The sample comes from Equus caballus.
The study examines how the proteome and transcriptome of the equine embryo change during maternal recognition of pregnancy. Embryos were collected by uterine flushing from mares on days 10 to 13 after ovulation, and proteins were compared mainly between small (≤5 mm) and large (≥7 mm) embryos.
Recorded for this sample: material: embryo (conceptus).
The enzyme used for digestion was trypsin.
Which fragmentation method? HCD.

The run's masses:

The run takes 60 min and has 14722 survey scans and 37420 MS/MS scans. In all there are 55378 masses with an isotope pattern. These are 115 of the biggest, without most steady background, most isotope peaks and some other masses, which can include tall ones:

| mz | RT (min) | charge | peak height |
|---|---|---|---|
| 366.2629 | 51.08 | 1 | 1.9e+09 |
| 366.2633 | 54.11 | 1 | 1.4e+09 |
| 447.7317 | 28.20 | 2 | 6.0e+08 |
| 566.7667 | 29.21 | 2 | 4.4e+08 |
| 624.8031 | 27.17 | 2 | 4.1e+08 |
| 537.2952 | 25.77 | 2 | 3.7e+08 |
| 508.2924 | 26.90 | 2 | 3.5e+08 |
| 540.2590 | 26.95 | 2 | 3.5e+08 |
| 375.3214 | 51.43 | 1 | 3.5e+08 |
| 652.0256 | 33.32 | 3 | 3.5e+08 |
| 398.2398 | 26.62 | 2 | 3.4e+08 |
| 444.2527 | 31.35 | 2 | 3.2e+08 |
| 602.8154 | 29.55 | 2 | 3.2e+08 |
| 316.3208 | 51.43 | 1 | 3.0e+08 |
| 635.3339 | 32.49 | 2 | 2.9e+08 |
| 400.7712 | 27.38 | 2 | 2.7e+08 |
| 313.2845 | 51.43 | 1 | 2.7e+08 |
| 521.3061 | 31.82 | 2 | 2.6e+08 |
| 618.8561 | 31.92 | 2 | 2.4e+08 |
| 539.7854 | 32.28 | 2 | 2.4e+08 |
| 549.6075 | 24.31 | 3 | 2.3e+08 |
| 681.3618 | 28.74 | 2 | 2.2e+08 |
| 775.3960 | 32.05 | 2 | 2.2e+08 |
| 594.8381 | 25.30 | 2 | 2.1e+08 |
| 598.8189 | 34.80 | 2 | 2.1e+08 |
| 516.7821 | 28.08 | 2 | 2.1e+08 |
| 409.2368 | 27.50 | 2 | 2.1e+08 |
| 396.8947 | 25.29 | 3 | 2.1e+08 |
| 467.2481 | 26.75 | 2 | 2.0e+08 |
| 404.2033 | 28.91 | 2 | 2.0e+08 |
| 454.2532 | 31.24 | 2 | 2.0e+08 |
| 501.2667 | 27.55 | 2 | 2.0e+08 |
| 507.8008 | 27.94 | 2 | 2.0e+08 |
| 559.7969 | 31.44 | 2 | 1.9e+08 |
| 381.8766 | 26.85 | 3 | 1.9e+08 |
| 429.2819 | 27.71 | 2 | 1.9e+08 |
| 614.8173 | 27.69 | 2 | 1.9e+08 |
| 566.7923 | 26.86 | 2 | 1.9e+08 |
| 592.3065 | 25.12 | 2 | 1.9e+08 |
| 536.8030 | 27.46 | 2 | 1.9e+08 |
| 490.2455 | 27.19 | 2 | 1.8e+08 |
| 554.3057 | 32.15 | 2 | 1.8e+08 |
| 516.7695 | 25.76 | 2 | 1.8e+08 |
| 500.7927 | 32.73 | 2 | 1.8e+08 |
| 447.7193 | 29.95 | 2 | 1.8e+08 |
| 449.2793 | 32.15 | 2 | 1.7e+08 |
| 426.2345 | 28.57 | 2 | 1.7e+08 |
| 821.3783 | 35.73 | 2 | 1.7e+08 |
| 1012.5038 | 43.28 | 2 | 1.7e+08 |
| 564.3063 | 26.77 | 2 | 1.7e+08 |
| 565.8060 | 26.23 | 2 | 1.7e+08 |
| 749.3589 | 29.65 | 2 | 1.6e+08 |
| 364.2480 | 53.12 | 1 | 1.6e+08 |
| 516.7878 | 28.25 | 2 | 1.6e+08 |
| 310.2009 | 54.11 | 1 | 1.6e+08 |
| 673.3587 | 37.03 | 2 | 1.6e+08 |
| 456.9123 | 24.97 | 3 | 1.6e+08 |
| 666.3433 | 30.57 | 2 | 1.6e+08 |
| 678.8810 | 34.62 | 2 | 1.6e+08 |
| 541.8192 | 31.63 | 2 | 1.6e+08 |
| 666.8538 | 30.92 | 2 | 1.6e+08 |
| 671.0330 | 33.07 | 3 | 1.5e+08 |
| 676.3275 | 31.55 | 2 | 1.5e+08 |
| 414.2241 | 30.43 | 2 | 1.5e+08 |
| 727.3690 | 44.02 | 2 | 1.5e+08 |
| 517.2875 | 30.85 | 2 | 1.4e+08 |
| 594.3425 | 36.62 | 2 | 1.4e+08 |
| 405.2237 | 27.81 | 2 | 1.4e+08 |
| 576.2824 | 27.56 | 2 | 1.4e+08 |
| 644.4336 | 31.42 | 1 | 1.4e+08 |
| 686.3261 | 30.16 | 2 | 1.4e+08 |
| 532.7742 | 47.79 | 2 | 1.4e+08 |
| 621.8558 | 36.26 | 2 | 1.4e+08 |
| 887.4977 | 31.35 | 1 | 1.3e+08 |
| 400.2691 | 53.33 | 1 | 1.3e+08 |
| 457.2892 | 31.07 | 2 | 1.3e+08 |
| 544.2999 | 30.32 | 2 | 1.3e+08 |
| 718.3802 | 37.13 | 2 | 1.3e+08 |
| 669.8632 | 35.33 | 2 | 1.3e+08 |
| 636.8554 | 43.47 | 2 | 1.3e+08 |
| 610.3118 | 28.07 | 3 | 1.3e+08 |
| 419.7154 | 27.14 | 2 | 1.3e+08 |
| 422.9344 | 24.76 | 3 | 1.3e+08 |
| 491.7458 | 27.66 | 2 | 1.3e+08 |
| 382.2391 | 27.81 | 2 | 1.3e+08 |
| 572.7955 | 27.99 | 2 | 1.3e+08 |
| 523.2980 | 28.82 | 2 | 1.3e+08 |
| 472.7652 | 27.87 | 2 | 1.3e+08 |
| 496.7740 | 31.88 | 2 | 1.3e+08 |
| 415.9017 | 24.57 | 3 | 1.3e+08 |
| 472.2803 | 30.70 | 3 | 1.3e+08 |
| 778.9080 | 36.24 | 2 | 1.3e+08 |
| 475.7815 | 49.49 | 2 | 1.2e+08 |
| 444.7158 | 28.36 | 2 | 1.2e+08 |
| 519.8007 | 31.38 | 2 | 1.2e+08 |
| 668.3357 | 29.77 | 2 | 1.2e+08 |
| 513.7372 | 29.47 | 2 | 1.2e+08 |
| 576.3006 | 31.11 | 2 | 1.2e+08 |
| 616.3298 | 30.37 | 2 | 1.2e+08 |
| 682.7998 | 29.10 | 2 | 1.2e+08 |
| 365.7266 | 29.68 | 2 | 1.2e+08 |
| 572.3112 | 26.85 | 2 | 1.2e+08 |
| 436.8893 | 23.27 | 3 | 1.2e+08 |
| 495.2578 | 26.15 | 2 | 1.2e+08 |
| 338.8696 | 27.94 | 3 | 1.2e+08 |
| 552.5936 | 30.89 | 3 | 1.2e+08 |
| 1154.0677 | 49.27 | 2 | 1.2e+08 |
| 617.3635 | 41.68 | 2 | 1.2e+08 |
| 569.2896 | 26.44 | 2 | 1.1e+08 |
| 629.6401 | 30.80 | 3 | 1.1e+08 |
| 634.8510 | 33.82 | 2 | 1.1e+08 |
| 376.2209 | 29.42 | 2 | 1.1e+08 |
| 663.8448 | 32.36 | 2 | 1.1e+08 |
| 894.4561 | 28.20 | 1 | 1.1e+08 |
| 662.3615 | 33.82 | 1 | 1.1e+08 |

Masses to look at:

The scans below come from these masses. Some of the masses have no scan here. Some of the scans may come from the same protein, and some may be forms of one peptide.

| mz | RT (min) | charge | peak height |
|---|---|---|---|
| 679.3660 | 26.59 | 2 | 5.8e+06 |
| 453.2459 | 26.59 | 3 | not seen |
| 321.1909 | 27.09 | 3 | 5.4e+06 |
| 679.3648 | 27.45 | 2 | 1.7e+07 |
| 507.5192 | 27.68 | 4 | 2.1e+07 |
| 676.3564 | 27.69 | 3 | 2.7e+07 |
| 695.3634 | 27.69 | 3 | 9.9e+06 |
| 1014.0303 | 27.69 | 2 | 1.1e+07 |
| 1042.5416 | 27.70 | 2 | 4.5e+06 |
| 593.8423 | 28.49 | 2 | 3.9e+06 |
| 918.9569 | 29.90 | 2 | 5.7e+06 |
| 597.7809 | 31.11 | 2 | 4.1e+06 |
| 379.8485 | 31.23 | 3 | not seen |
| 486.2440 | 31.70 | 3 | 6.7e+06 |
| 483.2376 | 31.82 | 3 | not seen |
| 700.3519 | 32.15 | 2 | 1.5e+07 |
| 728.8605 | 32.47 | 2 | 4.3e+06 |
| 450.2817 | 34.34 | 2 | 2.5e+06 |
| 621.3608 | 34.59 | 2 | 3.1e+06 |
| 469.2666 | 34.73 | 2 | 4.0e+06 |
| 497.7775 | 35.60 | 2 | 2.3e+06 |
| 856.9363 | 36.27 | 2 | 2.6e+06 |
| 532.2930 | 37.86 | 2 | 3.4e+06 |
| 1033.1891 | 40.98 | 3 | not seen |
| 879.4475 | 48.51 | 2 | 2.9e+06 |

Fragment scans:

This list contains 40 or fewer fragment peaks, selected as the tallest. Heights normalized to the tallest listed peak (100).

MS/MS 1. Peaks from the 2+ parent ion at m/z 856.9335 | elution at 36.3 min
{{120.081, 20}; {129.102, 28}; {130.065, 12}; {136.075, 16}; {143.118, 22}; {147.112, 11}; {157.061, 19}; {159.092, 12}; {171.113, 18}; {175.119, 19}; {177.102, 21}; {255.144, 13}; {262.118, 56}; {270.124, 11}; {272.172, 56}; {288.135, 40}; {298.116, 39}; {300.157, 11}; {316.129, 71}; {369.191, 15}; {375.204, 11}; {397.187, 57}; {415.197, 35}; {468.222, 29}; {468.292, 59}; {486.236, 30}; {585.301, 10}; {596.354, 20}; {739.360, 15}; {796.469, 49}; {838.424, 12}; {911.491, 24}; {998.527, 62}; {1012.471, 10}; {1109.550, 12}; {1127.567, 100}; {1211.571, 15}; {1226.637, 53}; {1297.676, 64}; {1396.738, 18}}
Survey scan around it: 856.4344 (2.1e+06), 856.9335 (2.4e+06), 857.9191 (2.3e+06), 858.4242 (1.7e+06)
Labelled peaks: internal VA-28 = 143.118; Imm-W = 159.092; internal VA = 171.113; y1 = 175.119; y2-17 = 255.144; y2 = 272.172; a2 = 288.135; b2-18 = 298.116; internal AVE = 300.157; b2 = 316.129; b3-18 = 397.187; b3 = 415.197; b4-18 = 468.222; y4 = 468.292; b4 = 486.236; b5 = 585.301; y5 = 596.354; y7 = 796.469; y8 = 911.491; y9 = 998.527; y10-18 = 1109.550; y10 = 1127.567; y11 = 1226.637; y12 = 1297.676; y13 = 1396.738
Hits: {"EWVAVESDSIQPVPR with an M+1 precursor": 0.99}
From: Carnosine dipeptidase 1 (CNDP1, A0A9L0SUP6)

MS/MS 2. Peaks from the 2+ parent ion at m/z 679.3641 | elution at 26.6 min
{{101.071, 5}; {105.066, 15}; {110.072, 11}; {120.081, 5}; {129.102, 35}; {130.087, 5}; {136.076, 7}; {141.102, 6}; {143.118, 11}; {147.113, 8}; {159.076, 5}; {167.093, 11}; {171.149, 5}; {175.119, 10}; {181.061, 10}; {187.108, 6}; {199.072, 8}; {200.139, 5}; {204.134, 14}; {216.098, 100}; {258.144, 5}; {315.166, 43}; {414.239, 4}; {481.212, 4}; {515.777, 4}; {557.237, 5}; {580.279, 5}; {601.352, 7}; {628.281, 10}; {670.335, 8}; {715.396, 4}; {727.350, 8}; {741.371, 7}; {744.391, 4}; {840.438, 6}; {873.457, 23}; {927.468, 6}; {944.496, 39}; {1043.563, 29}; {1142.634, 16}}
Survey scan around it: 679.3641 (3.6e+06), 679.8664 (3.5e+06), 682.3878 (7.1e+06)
Labelled peaks: Imm-Q = 101.071; Imm-H = 110.072; Imm-F = 120.081; y1-18 = 129.102; y1-17 = 130.087; y1 = 147.113; internal GT = 159.076; b2-17 = 199.072; b2 = 216.098; b3 = 315.166; b4 = 414.239; y4 = 601.352; y5 = 715.396; y7 = 873.457; y8-17 = 927.468; y8 = 944.496; y9 = 1043.563; y10 = 1142.634
Hits: {"SQVVAGTNH[Carbamidomethyl]FIK": 0.70}
From: Cystatin domain-containing protein (A0A9L0TL07), if the peptide is right

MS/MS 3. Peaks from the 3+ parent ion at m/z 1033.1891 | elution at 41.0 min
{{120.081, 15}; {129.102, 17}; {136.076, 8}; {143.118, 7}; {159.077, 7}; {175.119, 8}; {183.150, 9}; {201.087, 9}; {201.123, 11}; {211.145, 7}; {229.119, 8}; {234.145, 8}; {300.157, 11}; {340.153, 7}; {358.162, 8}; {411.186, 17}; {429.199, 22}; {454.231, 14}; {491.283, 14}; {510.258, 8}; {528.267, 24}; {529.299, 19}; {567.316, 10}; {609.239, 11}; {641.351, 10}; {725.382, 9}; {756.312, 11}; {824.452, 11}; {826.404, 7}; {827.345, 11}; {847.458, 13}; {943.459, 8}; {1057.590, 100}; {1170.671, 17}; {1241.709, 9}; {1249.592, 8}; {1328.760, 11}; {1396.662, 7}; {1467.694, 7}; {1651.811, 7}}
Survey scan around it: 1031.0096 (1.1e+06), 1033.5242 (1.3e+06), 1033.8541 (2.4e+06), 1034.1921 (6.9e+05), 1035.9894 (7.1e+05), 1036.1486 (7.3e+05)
Labelled peaks: Imm-F = 120.081; y1-18 = 129.102; internal AS = 159.077; internal IP-28 = 183.150; internal EA = 201.087; a2 = 201.123; internal IP = 211.145; b2 = 229.119; y2 = 234.145; internal VEA = 300.157; b3-18 = 340.153; b3 = 358.162; b4-18 = 411.186; b4 = 429.199; internal PINE = 454.231; y5 = 491.283; b5-18 = 510.258; b5 = 528.267; y10^2 = 529.299; internal PINEI = 567.316; b6 = 641.351; internal PDHC[Carbamidomethyl]VF = 756.312; y8 = 847.458; y10 = 1057.590; y11 = 1170.671; y12 = 1241.709; b11 = 1249.592; y13 = 1328.760; b12 = 1396.662; b13 = 1467.694
Hits: {"EVEAVIPDHC[Carbamidomethyl]VFASNTSALPINEISAVSK": 0.99}
From: Trifunctional enzyme subunit alpha, mitochondrial (HADHA, F6TVY8)

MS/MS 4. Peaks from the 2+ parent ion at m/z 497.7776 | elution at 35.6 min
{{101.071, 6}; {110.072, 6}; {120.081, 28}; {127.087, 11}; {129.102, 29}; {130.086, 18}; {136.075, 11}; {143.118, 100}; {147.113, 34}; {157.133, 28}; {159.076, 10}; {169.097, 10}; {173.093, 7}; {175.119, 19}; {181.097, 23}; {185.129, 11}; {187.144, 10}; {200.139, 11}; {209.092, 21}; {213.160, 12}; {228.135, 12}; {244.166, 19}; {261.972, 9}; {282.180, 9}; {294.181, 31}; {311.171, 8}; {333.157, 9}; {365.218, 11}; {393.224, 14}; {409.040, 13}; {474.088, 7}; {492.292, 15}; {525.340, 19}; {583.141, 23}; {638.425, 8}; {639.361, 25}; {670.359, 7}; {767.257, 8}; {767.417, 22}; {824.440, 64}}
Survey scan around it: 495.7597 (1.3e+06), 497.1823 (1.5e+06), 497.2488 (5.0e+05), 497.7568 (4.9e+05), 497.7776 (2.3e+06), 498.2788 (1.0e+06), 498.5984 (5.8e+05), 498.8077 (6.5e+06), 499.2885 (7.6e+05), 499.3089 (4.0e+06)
Labelled peaks: Imm-Q = 101.071; Imm-F = 120.081; a1 = 143.118; y1 = 175.119; a2 = 200.139; b2 = 228.135; internal GQF = 333.157; y3 = 393.224; y4 = 492.292; y5 = 639.361; y6 = 767.417; y7 = 824.440
Hits: {"[Carbamidomethyl]-IGQFVFAR": 0.85}
From: L-aminoadipate-semialdehyde dehydrogenase-phosphopantetheinyl transferase (AASDHPPT, F6RGX7)

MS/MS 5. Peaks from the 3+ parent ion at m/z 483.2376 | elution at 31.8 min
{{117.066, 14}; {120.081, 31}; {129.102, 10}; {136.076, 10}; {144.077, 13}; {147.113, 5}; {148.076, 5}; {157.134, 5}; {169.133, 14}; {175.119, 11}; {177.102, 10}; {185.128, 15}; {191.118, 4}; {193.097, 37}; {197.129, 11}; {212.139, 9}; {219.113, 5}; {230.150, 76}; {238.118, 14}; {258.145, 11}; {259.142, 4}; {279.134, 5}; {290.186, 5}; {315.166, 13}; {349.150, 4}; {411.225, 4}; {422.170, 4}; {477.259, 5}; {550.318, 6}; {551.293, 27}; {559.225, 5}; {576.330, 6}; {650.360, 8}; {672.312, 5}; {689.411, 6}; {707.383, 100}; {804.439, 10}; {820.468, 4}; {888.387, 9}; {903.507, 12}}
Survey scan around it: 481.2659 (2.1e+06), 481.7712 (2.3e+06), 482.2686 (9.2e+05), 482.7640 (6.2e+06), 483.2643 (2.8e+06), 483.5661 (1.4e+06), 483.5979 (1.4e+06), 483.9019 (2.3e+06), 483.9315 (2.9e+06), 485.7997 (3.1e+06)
Labelled peaks: y1 = 175.119; b2-18 = 212.139; b2 = 230.150; b5^2 = 258.145; b8 = 888.387
Hits: {"TKSPTDEEVTPSR with an M+1 precursor": 0.30}
From: Pleckstrin homology domain containing A6 (PLEKHA6, F7BDN0), if the peptide is right

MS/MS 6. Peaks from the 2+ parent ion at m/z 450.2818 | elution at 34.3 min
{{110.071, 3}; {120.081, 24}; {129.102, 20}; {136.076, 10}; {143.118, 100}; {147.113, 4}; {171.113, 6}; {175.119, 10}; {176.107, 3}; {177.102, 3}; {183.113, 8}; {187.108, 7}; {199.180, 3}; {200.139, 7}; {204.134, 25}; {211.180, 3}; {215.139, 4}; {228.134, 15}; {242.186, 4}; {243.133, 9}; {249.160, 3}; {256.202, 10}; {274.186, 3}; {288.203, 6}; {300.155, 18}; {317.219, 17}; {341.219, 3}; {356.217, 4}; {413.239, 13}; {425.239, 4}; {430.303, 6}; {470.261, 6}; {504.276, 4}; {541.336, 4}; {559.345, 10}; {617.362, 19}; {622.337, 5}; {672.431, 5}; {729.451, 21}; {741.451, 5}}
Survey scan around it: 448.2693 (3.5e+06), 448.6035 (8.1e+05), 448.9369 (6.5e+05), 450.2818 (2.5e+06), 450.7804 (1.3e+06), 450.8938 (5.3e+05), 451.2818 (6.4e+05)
Labelled peaks: y1-18 = 129.102; y1 = 147.113; a2 = 199.180; y2-18 = 242.186; y3 = 317.219; b3 = 356.217; y4 = 430.303; b4 = 470.261
Hits: {"LLENIGIK": 0.55, "VQLIDALK": 0.05}
The evidence is split between these peptides.
From: Collagen alpha-1(VII) chain (COL7A1, A0A9L0T4M1), if the peptide is right

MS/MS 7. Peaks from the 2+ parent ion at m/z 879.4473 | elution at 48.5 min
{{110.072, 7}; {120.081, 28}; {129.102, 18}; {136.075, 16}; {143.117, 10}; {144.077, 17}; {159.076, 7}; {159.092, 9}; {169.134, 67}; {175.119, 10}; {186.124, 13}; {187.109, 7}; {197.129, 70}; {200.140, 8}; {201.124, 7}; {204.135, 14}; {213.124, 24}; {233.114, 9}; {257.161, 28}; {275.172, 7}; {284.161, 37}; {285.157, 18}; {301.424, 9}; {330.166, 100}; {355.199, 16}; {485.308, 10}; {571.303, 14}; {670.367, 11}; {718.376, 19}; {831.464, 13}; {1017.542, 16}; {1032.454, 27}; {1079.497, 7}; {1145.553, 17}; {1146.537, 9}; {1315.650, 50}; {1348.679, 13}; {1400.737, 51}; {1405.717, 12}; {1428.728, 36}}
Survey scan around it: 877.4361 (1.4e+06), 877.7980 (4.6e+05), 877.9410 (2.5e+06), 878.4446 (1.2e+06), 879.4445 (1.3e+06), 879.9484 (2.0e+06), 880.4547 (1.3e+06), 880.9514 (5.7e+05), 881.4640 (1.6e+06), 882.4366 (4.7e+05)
Labelled peaks: Imm-W = 159.092; y2 = 233.114; y3 = 330.166; b4 = 571.303; b5 = 670.367; b8 = 1032.454; b9 = 1145.553; b11 = 1315.650; a12 = 1400.737; b12 = 1428.728
Hits: {"RLWDVSC[Carbamidomethyl]DLLGIPVD": 0.99}
From: NADP-retinol dehydrogenase (RDH11, A0A5F5Q0A4)

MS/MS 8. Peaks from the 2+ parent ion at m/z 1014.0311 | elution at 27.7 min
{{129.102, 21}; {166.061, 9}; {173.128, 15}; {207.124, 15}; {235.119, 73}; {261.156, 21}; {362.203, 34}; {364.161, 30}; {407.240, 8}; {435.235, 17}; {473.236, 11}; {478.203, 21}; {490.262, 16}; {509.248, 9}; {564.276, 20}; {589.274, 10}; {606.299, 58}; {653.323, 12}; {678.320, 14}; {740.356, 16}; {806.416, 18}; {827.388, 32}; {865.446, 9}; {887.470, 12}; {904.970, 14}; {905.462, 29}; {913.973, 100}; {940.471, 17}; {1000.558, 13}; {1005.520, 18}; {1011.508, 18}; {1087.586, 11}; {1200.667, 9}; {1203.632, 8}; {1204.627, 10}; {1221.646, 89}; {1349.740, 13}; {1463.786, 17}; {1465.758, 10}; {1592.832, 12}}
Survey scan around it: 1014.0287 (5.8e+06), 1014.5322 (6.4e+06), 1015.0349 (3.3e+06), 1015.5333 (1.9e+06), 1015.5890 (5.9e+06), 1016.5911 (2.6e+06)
Labelled peaks: y1-18 = 129.102; a2 = 173.128; internal PH-28 = 207.124; internal PH = 235.119; y2 = 261.156; y3 = 362.203; internal PHE = 364.161; a4 = 407.240; b4 = 435.235; y4-17 = 473.236; internal PHEN = 478.203; y4 = 490.262; internal HENK = 509.248; b5 = 564.276; internal PHENK = 606.299; y5 = 653.323; b6 = 678.320; y6 = 740.356; b7 = 806.416; y7 = 827.388; y15^2 = 865.446; y16-18^2 = 904.970; y16-17^2 = 905.462; y16^2 = 913.973; y8 = 940.471; p-17^2 = 1005.520; y9 = 1011.508; b10 = 1087.586; b11 = 1200.667; y11-18 = 1203.632; y11-17 = 1204.627; y11 = 1221.646; y12 = 1349.740; y13 = 1463.786; y14 = 1592.832
Hits: {"SLPHENKPLALSSYQTNK": 0.99}
From: Cystatin domain-containing protein (A0A9L0TL07)

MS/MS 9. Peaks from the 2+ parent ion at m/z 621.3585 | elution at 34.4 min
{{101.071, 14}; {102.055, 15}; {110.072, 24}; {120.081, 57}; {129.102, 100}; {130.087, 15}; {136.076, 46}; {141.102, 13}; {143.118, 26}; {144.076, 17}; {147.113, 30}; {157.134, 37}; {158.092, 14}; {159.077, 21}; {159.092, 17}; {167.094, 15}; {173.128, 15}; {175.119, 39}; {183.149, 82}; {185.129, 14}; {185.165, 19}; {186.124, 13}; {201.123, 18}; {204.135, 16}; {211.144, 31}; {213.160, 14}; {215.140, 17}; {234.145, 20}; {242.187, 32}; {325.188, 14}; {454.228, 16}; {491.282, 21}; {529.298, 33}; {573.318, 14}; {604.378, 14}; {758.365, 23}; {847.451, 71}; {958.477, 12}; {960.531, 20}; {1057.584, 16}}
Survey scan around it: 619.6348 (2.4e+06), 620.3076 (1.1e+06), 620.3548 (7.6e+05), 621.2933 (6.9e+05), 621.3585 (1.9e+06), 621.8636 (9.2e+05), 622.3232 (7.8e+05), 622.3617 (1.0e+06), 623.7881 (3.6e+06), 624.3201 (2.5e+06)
Compared with scan 3, this peptide measures about 1855.84 Da lighter. The peaks in common include that scan's y2, y5, y8, y10 and y10^2.
Labelled peaks: Imm-E = 102.055; y1-18 = 129.102; y1-17 = 130.087; y1 = 147.113; a2 = 157.134; b2 = 185.129; y2 = 234.145; internal PIN = 325.188; internal PINE = 454.228; y5 = 491.282; y10^2 = 529.298; y8 = 847.451; y9 = 960.531; y10 = 1057.584
Hits: {"ALPINEISAVSK": 0.99}
From: Trifunctional enzyme subunit alpha, mitochondrial (HADHA, F6TVY8)

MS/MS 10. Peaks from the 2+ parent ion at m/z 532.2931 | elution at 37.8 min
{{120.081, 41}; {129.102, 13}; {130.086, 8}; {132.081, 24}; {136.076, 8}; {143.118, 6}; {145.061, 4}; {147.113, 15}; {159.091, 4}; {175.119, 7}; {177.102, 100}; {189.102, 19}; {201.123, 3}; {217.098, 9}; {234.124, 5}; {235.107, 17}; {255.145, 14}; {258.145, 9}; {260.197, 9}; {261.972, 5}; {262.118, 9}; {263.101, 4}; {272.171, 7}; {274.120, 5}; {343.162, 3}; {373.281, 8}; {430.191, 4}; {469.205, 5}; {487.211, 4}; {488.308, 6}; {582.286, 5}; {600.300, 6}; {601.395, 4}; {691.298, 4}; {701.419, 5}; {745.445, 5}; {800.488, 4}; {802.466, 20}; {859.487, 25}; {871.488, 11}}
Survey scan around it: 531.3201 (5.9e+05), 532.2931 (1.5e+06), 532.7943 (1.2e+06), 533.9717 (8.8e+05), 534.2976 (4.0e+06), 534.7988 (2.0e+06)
Labelled peaks: Imm-F = 120.081; y1-18 = 129.102; y1-17 = 130.086; internal GS = 145.061; y1 = 147.113; a1 = 177.102; internal SL = 201.123; a2 = 234.124; internal GSL = 258.145; y2 = 260.197; b2 = 262.118; y3 = 373.281; y4 = 488.308; y5 = 601.395; b7 = 691.298; y7 = 745.445; y8 = 802.466; y9 = 859.487
Hits: {"[Carbamidomethyl]-FGGGSLDLLK": 0.70}
From: Trifunctional enzyme subunit alpha, mitochondrial (HADHA, F6TVY8), if the peptide is right

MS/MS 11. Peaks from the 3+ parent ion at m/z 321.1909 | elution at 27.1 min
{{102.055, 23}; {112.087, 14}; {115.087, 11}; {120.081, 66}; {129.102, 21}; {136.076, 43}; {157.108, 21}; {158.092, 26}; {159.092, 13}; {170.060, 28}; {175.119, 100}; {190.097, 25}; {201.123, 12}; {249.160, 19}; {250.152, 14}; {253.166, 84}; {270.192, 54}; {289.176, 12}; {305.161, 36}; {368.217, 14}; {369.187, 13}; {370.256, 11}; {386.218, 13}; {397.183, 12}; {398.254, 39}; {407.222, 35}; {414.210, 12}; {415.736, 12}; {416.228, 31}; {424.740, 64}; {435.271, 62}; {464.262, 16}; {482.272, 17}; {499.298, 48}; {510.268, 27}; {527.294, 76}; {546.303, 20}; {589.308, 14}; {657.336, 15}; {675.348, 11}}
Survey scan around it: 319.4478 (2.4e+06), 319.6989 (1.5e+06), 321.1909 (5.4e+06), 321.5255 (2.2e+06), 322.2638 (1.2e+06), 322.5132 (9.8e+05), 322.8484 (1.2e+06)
Labelled peaks: Imm-E = 102.055; Imm-R-17 = 112.087; Imm-F = 120.081; y1-18 = 157.108; y1-17 = 158.092; y1 = 175.119; b2-17 = 253.166; b2 = 270.192; y2-17 = 305.161; a3 = 370.256; b3 = 398.254; internal RQE = 414.210; y6-18^2 = 415.736; y6-17^2 = 416.228; y6^2 = 424.740; y3 = 435.271; a4 = 499.298; b4-17 = 510.268; b4 = 527.294; y4-18 = 546.303; y5-17 = 675.348
Hits: {"LRQELFR": 0.80}
From: Carnosine dipeptidase 1 (CNDP1, A0A9L0SUP6), if the peptide is right

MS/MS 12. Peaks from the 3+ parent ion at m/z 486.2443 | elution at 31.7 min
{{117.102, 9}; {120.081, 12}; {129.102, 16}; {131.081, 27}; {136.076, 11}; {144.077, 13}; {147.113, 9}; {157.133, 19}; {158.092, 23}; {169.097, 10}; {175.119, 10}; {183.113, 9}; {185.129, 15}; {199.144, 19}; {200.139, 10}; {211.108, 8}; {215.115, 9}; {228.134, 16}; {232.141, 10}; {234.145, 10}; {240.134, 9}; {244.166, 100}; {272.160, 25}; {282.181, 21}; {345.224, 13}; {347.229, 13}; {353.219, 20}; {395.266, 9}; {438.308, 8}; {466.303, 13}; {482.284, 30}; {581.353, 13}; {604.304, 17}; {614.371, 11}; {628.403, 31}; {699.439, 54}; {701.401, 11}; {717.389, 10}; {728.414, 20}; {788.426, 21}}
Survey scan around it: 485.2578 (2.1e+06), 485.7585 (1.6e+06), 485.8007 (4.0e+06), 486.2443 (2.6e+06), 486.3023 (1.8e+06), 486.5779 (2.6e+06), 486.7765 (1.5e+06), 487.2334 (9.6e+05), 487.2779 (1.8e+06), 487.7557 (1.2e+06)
Labelled peaks: no ion series assigned
Hits: none found

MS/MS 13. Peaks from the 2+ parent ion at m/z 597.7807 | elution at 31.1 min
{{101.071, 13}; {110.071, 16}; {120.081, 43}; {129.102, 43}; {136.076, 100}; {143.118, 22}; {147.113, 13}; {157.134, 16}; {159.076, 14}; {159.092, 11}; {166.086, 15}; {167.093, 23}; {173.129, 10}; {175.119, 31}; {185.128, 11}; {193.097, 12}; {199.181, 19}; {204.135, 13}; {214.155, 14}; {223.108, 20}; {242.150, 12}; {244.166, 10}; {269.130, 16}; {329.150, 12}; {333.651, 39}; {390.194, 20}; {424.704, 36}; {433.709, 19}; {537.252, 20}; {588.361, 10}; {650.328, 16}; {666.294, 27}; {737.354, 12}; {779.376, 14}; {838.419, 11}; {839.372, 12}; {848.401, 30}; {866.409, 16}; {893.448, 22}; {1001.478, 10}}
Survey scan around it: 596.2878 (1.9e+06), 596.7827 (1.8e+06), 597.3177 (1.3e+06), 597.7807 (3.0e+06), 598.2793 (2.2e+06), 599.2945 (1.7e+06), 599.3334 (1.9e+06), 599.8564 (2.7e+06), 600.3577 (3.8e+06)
Labelled peaks: Imm-H = 110.071; Imm-F = 120.081; Imm-Y = 136.076; y1 = 166.086; b4^2 = 269.130; y2 = 329.150; b5^2 = 333.651; b6^2 = 390.194; b7-18^2 = 424.704; b7^2 = 433.709; b4 = 537.252; b5 = 666.294; b6 = 779.376; a7 = 838.419; b7-18 = 848.401; b7 = 866.409
Hits: {"ARH[Carbamidomethyl]DELSYF": 0.40, "ARHD[Carbamidomethyl]ELSYF": 0.25, "[Carbamidomethyl]-ARHDELSYF": 0.10}
The doubt is over which residue is modified.
From: Cystatin domain-containing protein (A0A9L0TL07), if the peptide is right

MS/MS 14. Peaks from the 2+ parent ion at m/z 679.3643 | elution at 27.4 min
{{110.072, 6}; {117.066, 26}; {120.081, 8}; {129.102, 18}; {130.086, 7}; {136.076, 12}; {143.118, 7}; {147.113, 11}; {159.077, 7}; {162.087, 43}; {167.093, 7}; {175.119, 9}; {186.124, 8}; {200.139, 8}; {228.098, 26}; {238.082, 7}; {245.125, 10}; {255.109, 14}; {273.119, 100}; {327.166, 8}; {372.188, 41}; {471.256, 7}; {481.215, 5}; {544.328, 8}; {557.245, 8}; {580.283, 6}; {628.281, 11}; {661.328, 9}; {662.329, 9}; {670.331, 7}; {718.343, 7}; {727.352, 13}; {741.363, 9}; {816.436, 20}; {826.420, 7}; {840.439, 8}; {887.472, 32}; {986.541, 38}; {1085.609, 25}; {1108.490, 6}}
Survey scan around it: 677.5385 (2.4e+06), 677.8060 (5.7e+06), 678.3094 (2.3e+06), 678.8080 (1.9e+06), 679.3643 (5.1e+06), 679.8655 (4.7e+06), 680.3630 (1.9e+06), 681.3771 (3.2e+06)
Labelled peaks: Imm-H = 110.072; a1 = 117.066; Imm-F = 120.081; y1-18 = 129.102; y1-17 = 130.086; y1 = 147.113; internal GT = 159.077; a2 = 245.125; b2-18 = 255.109; b2 = 273.119; b3 = 372.188; b4 = 471.256; y4 = 544.328; y7 = 816.436; y8 = 887.472; y9 = 986.541; y10 = 1085.609
Hits: {"[Carbamidomethyl]-SQVVAGTNHFIK": 0.70}
From: Cystatin domain-containing protein (A0A9L0TL07), if the peptide is right

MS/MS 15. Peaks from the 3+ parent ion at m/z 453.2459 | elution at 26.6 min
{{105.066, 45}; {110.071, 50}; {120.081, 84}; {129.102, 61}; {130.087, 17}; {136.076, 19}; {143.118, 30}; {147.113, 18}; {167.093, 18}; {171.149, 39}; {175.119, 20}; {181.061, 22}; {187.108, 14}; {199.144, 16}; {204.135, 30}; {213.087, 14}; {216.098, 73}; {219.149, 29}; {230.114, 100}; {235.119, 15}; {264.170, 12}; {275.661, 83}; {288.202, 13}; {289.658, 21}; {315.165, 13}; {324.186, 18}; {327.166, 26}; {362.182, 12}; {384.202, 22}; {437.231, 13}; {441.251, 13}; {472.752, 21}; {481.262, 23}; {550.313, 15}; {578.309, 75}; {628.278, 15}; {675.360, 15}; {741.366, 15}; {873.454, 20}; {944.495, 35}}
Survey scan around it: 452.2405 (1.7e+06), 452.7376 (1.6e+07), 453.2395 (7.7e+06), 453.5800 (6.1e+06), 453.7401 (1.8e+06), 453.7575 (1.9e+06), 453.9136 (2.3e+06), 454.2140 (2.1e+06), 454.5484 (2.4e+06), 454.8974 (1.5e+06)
Labelled peaks: Imm-H = 110.071; Imm-F = 120.081; y1-18 = 129.102; y1-17 = 130.087; y1 = 147.113; y3^2 = 204.135; b2 = 216.098; internal AGT = 230.114; b3 = 315.165; y7^2 = 437.231; y8^2 = 472.752; y7 = 873.454; y8 = 944.495
Hits: {"SQVVAGTNH[Carbamidomethyl]FIK": 0.70}
From: Cystatin domain-containing protein (A0A9L0TL07), if the peptide is right

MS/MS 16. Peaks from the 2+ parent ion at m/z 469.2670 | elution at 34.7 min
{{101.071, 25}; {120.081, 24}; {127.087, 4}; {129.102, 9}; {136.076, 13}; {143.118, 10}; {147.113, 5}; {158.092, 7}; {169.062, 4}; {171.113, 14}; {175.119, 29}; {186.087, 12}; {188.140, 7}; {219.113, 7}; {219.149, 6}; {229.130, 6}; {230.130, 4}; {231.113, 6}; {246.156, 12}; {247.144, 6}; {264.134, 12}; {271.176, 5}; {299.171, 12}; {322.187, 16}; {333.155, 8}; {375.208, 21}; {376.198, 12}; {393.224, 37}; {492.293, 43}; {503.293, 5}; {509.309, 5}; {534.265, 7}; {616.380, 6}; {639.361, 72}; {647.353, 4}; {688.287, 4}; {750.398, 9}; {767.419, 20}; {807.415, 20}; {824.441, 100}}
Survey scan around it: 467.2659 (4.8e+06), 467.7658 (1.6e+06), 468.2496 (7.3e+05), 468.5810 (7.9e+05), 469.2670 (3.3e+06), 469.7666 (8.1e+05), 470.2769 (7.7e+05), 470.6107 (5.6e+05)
Relative to scan 4, this peptide measures about 57.02 Da lighter. Shared peaks include that scan's y1, y3, y4, y5, y6 and y7. Moved by the same mass: scan 4's b2 to 171.113.
Labelled peaks: Imm-Q = 101.071; Imm-F = 120.081; a2 = 143.118; y1-17 = 158.092; b2 = 171.113; y1 = 175.119; internal GQ = 186.087; internal FA = 219.113; internal FV-28 = 219.149; y2-17 = 229.130; y2 = 246.156; internal FV = 247.144; a3 = 271.176; b3 = 299.171; internal GQF = 333.155; y3-17 = 376.198; y3 = 393.224; y4 = 492.293; y5 = 639.361; y6-17 = 750.398; y6 = 767.419; y7-17 = 807.415; y7 = 824.441
Hits: {"IGQFVFAR": 0.99}
From: L-aminoadipate-semialdehyde dehydrogenase-phosphopantetheinyl transferase (AASDHPPT, F6RGX7)

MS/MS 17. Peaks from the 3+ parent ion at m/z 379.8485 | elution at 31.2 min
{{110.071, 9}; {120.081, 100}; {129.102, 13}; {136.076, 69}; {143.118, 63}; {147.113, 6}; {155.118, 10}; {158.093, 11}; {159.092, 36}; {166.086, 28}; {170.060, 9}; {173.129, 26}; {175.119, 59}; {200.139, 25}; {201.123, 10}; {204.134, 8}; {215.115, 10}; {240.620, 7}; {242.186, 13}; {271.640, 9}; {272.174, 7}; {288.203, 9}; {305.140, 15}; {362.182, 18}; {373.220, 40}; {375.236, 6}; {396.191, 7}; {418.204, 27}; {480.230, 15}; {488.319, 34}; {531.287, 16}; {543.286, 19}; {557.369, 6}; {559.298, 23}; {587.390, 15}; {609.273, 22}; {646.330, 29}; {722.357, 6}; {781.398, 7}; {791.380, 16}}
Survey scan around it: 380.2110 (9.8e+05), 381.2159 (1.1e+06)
Labelled peaks: Imm-H = 110.071; Imm-F = 120.081; Imm-Y = 136.076; y1 = 166.086; b4^2 = 240.620; b5^2 = 305.140; b7-18^2 = 396.191; b4 = 480.230; b5 = 609.273; b6 = 722.357; b7-18 = 791.380
Hits: {"ARHDELSYF": 0.99}
From: Cystatin domain-containing protein (A0A9L0TL07)

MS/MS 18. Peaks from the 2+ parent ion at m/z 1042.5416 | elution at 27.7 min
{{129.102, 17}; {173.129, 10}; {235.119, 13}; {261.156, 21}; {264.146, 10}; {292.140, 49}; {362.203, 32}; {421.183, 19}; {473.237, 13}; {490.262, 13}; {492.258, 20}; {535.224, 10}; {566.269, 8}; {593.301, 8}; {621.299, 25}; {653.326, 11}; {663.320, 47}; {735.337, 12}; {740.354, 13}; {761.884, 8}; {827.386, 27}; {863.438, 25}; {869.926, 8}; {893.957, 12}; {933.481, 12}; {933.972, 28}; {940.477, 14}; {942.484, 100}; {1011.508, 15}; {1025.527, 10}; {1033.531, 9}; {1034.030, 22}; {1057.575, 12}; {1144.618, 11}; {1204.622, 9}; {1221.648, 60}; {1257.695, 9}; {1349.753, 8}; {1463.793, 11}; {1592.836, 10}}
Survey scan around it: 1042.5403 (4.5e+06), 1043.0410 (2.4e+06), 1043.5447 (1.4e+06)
Compared with scan 8, this peptide measures about 57.02 Da heavier. Recurring here: scan 8's y6, y7, y8, y9, y11, y12, y13 and y14. Shifted by that mass: that scan's b4 to 492.258, b5 to 621.299, b6 to 735.337, b7 to 863.438, b10 to 1144.618.
Labelled peaks: y1-18 = 129.102; a2 = 173.129; y2 = 261.156; internal PH[Carbamidomethyl]-28 = 264.146; internal PH[Carbamidomethyl] = 292.140; y3 = 362.203; internal PH[Carbamidomethyl]E = 421.183; y4-17 = 473.237; y4 = 490.262; b4 = 492.258; internal PH[Carbamidomethyl]EN = 535.224; internal H[Carbamidomethyl]ENK = 566.269; a5 = 593.301; b5 = 621.299; y5 = 653.326; internal PH[Carbamidomethyl]ENK = 663.320; b6 = 735.337; y6 = 740.354; y7 = 827.386; b7 = 863.438; y15^2 = 893.957; y16-18^2 = 933.481; y16-17^2 = 933.972; y8 = 940.477; y16^2 = 942.484; y9 = 1011.508; p-18^2 = 1033.531; p-17^2 = 1034.030; b10 = 1144.618; y11-17 = 1204.622; y11 = 1221.648; b11 = 1257.695; y12 = 1349.753; y13 = 1463.793; y14 = 1592.836
Hits: {"SLPH[Carbamidomethyl]ENKPLALSSYQTNK": 0.90}
From: Cystatin domain-containing protein (A0A9L0TL07)

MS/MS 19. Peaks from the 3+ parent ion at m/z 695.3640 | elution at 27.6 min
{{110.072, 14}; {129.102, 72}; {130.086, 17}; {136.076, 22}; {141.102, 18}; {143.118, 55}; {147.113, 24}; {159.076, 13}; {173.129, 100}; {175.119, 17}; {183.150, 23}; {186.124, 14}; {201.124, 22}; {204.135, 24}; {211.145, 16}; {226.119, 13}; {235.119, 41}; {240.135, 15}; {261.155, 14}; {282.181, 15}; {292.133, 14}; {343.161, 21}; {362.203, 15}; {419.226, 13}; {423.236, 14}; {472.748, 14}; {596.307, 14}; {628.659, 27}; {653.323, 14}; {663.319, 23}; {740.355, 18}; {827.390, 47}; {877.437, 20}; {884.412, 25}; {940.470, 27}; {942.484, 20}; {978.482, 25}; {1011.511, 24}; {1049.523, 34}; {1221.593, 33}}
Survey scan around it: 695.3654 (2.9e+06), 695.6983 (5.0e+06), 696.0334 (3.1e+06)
Labelled peaks: Imm-H = 110.072; y1-18 = 129.102; y1-17 = 130.086; Imm-Y = 136.076; y1 = 147.113; a2 = 173.129; b2 = 201.124; y2 = 261.155; internal PLA = 282.181; y3 = 362.203; y15^3 = 596.307; y16^3 = 628.659; y5 = 653.323; internal PH[Carbamidomethyl]ENK = 663.319; y6 = 740.355; y7 = 827.390; y8 = 940.470; y16^2 = 942.484; y9 = 1011.511
Hits: {"SLPH[Carbamidomethyl]ENKPLALSSYQTNK": 0.40, "SLPHE[Carbamidomethyl]NKPLALSSYQTNK": 0.20, "SLPHENK[Carbamidomethyl]PLALSSYQTNK": 0.05}
The doubt is over which residue is modified.
From: Cystatin domain-containing protein (A0A9L0TL07), if the peptide is right

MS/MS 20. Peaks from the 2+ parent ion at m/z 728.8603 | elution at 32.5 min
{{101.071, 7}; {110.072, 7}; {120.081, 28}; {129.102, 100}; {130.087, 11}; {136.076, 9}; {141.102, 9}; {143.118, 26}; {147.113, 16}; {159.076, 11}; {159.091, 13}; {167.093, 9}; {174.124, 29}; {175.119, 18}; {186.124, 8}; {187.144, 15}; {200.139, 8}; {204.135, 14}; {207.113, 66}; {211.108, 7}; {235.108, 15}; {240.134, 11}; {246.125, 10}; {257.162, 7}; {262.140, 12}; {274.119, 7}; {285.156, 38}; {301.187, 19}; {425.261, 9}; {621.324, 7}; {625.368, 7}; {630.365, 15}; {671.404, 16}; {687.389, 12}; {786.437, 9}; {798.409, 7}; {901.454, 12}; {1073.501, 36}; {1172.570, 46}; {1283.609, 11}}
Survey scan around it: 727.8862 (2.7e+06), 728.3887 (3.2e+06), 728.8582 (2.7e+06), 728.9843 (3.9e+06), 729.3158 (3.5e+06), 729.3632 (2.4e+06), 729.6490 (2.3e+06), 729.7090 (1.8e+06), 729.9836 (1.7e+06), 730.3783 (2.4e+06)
Labelled peaks: Imm-Q = 101.071; Imm-H = 110.072; Imm-F = 120.081; a1 = 129.102; y1 = 175.119; a2 = 257.162; b2 = 285.156; y3 = 425.261; y5 = 671.404; y7 = 901.454; y9 = 1073.501; y10 = 1172.570; y11-17 = 1283.609
Hits: {"[Carbamidomethyl]-VQVGDDDFVHIR": 0.70}
From: Cystatin domain-containing protein (A0A9L0TL07), if the peptide is right

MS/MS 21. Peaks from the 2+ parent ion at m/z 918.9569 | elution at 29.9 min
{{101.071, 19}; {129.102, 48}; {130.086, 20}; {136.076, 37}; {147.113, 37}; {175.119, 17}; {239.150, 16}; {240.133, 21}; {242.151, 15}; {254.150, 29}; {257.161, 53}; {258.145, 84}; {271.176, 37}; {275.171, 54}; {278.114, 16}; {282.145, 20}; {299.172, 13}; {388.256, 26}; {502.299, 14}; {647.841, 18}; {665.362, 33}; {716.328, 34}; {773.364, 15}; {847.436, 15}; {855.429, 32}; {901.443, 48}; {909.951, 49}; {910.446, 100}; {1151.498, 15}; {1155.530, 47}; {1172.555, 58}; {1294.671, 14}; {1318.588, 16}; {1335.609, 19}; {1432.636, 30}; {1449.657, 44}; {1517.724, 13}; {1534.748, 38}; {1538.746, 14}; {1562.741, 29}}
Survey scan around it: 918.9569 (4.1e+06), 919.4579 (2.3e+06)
Labelled peaks: Imm-Q = 101.071; y1-18 = 129.102; y1-17 = 130.086; Imm-Y = 136.076; y1 = 147.113; internal IQ = 242.151; y2-18 = 257.161; y2-17 = 258.145; a2 = 271.176; y2 = 275.171; internal YN = 278.114; b2-17 = 282.145; b2 = 299.172; y3 = 388.256; y4 = 502.299; y11^2 = 647.841; y5 = 665.362; b12-18^2 = 716.328; b13-17^2 = 773.364; p-18^2 = 909.951; p-17^2 = 910.446; b10-17 = 1155.530; b10 = 1172.555; y11 = 1294.671; b11-17 = 1318.588; b11 = 1335.609; b12-17 = 1432.636; b12 = 1449.657; a13 = 1534.748; y13 = 1538.746; b13 = 1562.741
Hits: {"[Carbamidomethyl]-QLEDGRTLSDYNIQK": 0.25, "QLED[Carbamidomethyl]GRTLSDYNIQK": 0.05, "QLE[Carbamidomethyl]DGRTLSDYNIQK": 0.05}
The doubt is over which residue is modified.
From: Polyubiquitin-B (UBB, Q8MKD1), if the peptide is right

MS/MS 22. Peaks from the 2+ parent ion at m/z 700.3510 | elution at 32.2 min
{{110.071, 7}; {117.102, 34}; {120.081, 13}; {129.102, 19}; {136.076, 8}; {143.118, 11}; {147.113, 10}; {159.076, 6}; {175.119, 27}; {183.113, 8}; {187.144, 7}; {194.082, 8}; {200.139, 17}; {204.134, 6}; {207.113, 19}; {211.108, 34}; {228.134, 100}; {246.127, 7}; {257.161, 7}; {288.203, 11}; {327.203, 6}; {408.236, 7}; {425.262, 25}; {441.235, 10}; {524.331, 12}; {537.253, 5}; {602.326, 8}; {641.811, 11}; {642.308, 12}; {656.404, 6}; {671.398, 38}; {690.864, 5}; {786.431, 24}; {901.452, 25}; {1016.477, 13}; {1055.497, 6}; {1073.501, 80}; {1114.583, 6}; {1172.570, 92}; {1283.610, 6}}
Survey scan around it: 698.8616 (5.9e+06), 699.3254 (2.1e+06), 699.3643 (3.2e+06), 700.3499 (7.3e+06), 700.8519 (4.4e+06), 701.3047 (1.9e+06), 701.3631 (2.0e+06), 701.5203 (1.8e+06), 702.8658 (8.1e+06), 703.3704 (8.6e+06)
Labelled peaks: Imm-H = 110.071; Imm-F = 120.081; y1 = 175.119; a2 = 200.139; b2-17 = 211.108; b2 = 228.134; y2 = 288.203; b3 = 327.203; y3-17 = 408.236; y3 = 425.262; y4 = 524.331; y9^2 = 537.253; y11-18^2 = 641.811; y11-17^2 = 642.308; y5 = 671.398; y6 = 786.431; y7 = 901.452; y8 = 1016.477; y9-18 = 1055.497; y9 = 1073.501; y10 = 1172.570; y11-17 = 1283.610
Hits: {"VQVGDDDFVHIR": 0.99}
From: Cystatin domain-containing protein (A0A9L0TL07)

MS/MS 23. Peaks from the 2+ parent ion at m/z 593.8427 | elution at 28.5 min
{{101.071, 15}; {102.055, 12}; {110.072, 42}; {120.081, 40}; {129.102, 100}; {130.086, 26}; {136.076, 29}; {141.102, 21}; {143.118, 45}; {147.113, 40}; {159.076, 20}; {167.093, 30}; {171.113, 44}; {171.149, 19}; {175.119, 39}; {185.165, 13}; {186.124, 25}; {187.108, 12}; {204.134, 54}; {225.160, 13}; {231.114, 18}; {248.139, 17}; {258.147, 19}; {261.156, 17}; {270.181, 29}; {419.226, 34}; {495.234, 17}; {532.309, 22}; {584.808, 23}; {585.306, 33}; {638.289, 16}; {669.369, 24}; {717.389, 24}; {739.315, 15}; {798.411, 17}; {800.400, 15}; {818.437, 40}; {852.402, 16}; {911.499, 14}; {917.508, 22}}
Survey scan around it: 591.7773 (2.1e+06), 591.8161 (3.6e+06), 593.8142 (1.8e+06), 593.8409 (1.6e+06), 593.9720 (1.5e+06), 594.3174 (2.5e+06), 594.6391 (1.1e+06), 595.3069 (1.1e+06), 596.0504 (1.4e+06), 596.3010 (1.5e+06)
Labelled peaks: y1-18 = 129.102; y1-17 = 130.086; a2 = 143.118; y1 = 147.113; b2 = 171.113; y2-18 = 186.124; y2-17 = 187.108; y2 = 204.134; internal VTG = 258.147; b3 = 270.181; y8 = 717.389; y9 = 818.437; y10 = 917.508
Hits: {"VAVVTGANTGIGK": 0.99}
From: NADP-retinol dehydrogenase (RDH11, A0A5F5Q0A4)
Another precursor seems to contribute: QFLEHLSGAGK/2 at m/z 593.81, with y5 = 419.226; y6 = 532.309; y7 = 669.369; y8 = 798.411; y9 = 911.499

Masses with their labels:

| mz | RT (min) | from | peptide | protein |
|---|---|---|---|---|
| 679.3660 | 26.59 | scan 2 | SQVVAGTNH[Carbamidomethyl]FIK (uncertain) | Cystatin domain-containing protein (A0A9L0TL07), if the peptide is right |
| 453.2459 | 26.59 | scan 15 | SQVVAGTNH[Carbamidomethyl]FIK (uncertain) | Cystatin domain-containing protein (A0A9L0TL07), if the peptide is right |
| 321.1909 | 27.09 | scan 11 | LRQELFR (uncertain) | CNDP1, if the peptide is right |
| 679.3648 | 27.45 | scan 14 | [Carbamidomethyl]-SQVVAGTNHFIK (uncertain) | Cystatin domain-containing protein (A0A9L0TL07), if the peptide is right |
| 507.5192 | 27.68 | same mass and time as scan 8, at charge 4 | SLPHENKPLALSSYQTNK | Cystatin domain-containing protein (A0A9L0TL07) |
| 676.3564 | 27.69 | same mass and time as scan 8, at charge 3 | SLPHENKPLALSSYQTNK | Cystatin domain-containing protein (A0A9L0TL07) |
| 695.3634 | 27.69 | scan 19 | SLPH[Carbamidomethyl]ENKPLALSSYQTNK (only a guess) | Cystatin domain-containing protein (A0A9L0TL07), if the peptide is right |
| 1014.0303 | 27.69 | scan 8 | SLPHENKPLALSSYQTNK | Cystatin domain-containing protein (A0A9L0TL07) |
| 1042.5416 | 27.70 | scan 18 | SLPH[Carbamidomethyl]ENKPLALSSYQTNK | Cystatin domain-containing protein (A0A9L0TL07) |
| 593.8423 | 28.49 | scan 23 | VAVVTGANTGIGK | RDH11 |
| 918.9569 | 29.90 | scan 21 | [Carbamidomethyl]-QLEDGRTLSDYNIQK (only a guess) | UBB, if the peptide is right |
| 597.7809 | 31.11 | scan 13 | ARH[Carbamidomethyl]DELSYF (only a guess) | Cystatin domain-containing protein (A0A9L0TL07), if the peptide is right |
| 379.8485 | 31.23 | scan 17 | ARHDELSYF | Cystatin domain-containing protein (A0A9L0TL07) |
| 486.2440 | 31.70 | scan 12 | no label | - |
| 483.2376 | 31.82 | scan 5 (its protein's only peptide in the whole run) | TKSPTDEEVTPSR with an M+1 precursor (only a guess) | PLEKHA6, if the peptide is right (rests on one peptide) |
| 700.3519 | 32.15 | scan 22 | VQVGDDDFVHIR | Cystatin domain-containing protein (A0A9L0TL07) |
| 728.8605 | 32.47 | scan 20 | [Carbamidomethyl]-VQVGDDDFVHIR (uncertain) | Cystatin domain-containing protein (A0A9L0TL07), if the peptide is right |
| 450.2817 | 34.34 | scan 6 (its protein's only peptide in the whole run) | LLENIGIK (uncertain) | COL7A1, if the peptide is right (rests on one peptide) |
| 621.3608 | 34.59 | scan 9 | ALPINEISAVSK | HADHA |
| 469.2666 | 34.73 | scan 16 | IGQFVFAR | AASDHPPT |
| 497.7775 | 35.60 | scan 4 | [Carbamidomethyl]-IGQFVFAR | AASDHPPT |
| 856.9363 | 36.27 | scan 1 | EWVAVESDSIQPVPR with an M+1 precursor | CNDP1 |
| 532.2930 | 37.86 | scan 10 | [Carbamidomethyl]-FGGGSLDLLK (uncertain) | HADHA, if the peptide is right |
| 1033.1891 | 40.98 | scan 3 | EVEAVIPDHC[Carbamidomethyl]VFASNTSALPINEISAVSK | HADHA |
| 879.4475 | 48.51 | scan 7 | RLWDVSC[Carbamidomethyl]DLLGIPVD | RDH11 |

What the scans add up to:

- Scans 3 and 9: 2 peptides of Trifunctional enzyme subunit alpha, mitochondrial (HADHA, F6TVY8). These scans cover residues 467-495 of its 769 residues. Scan 10 may belong here too.
- Scans 7 and 23: 2 peptides of NADP-retinol dehydrogenase (RDH11, A0A5F5Q0A4). These scans cover residues 127-139 and 388-402 of its 402 residues.
- Scans 8, 17, 18 and 22: 3 peptides of Cystatin domain-containing protein (A0A9L0TL07). These scans cover residues 174-185 and 189-215 of its 215 residues. Scans 2, 13, 14, 15, 19 and 20 may belong here too.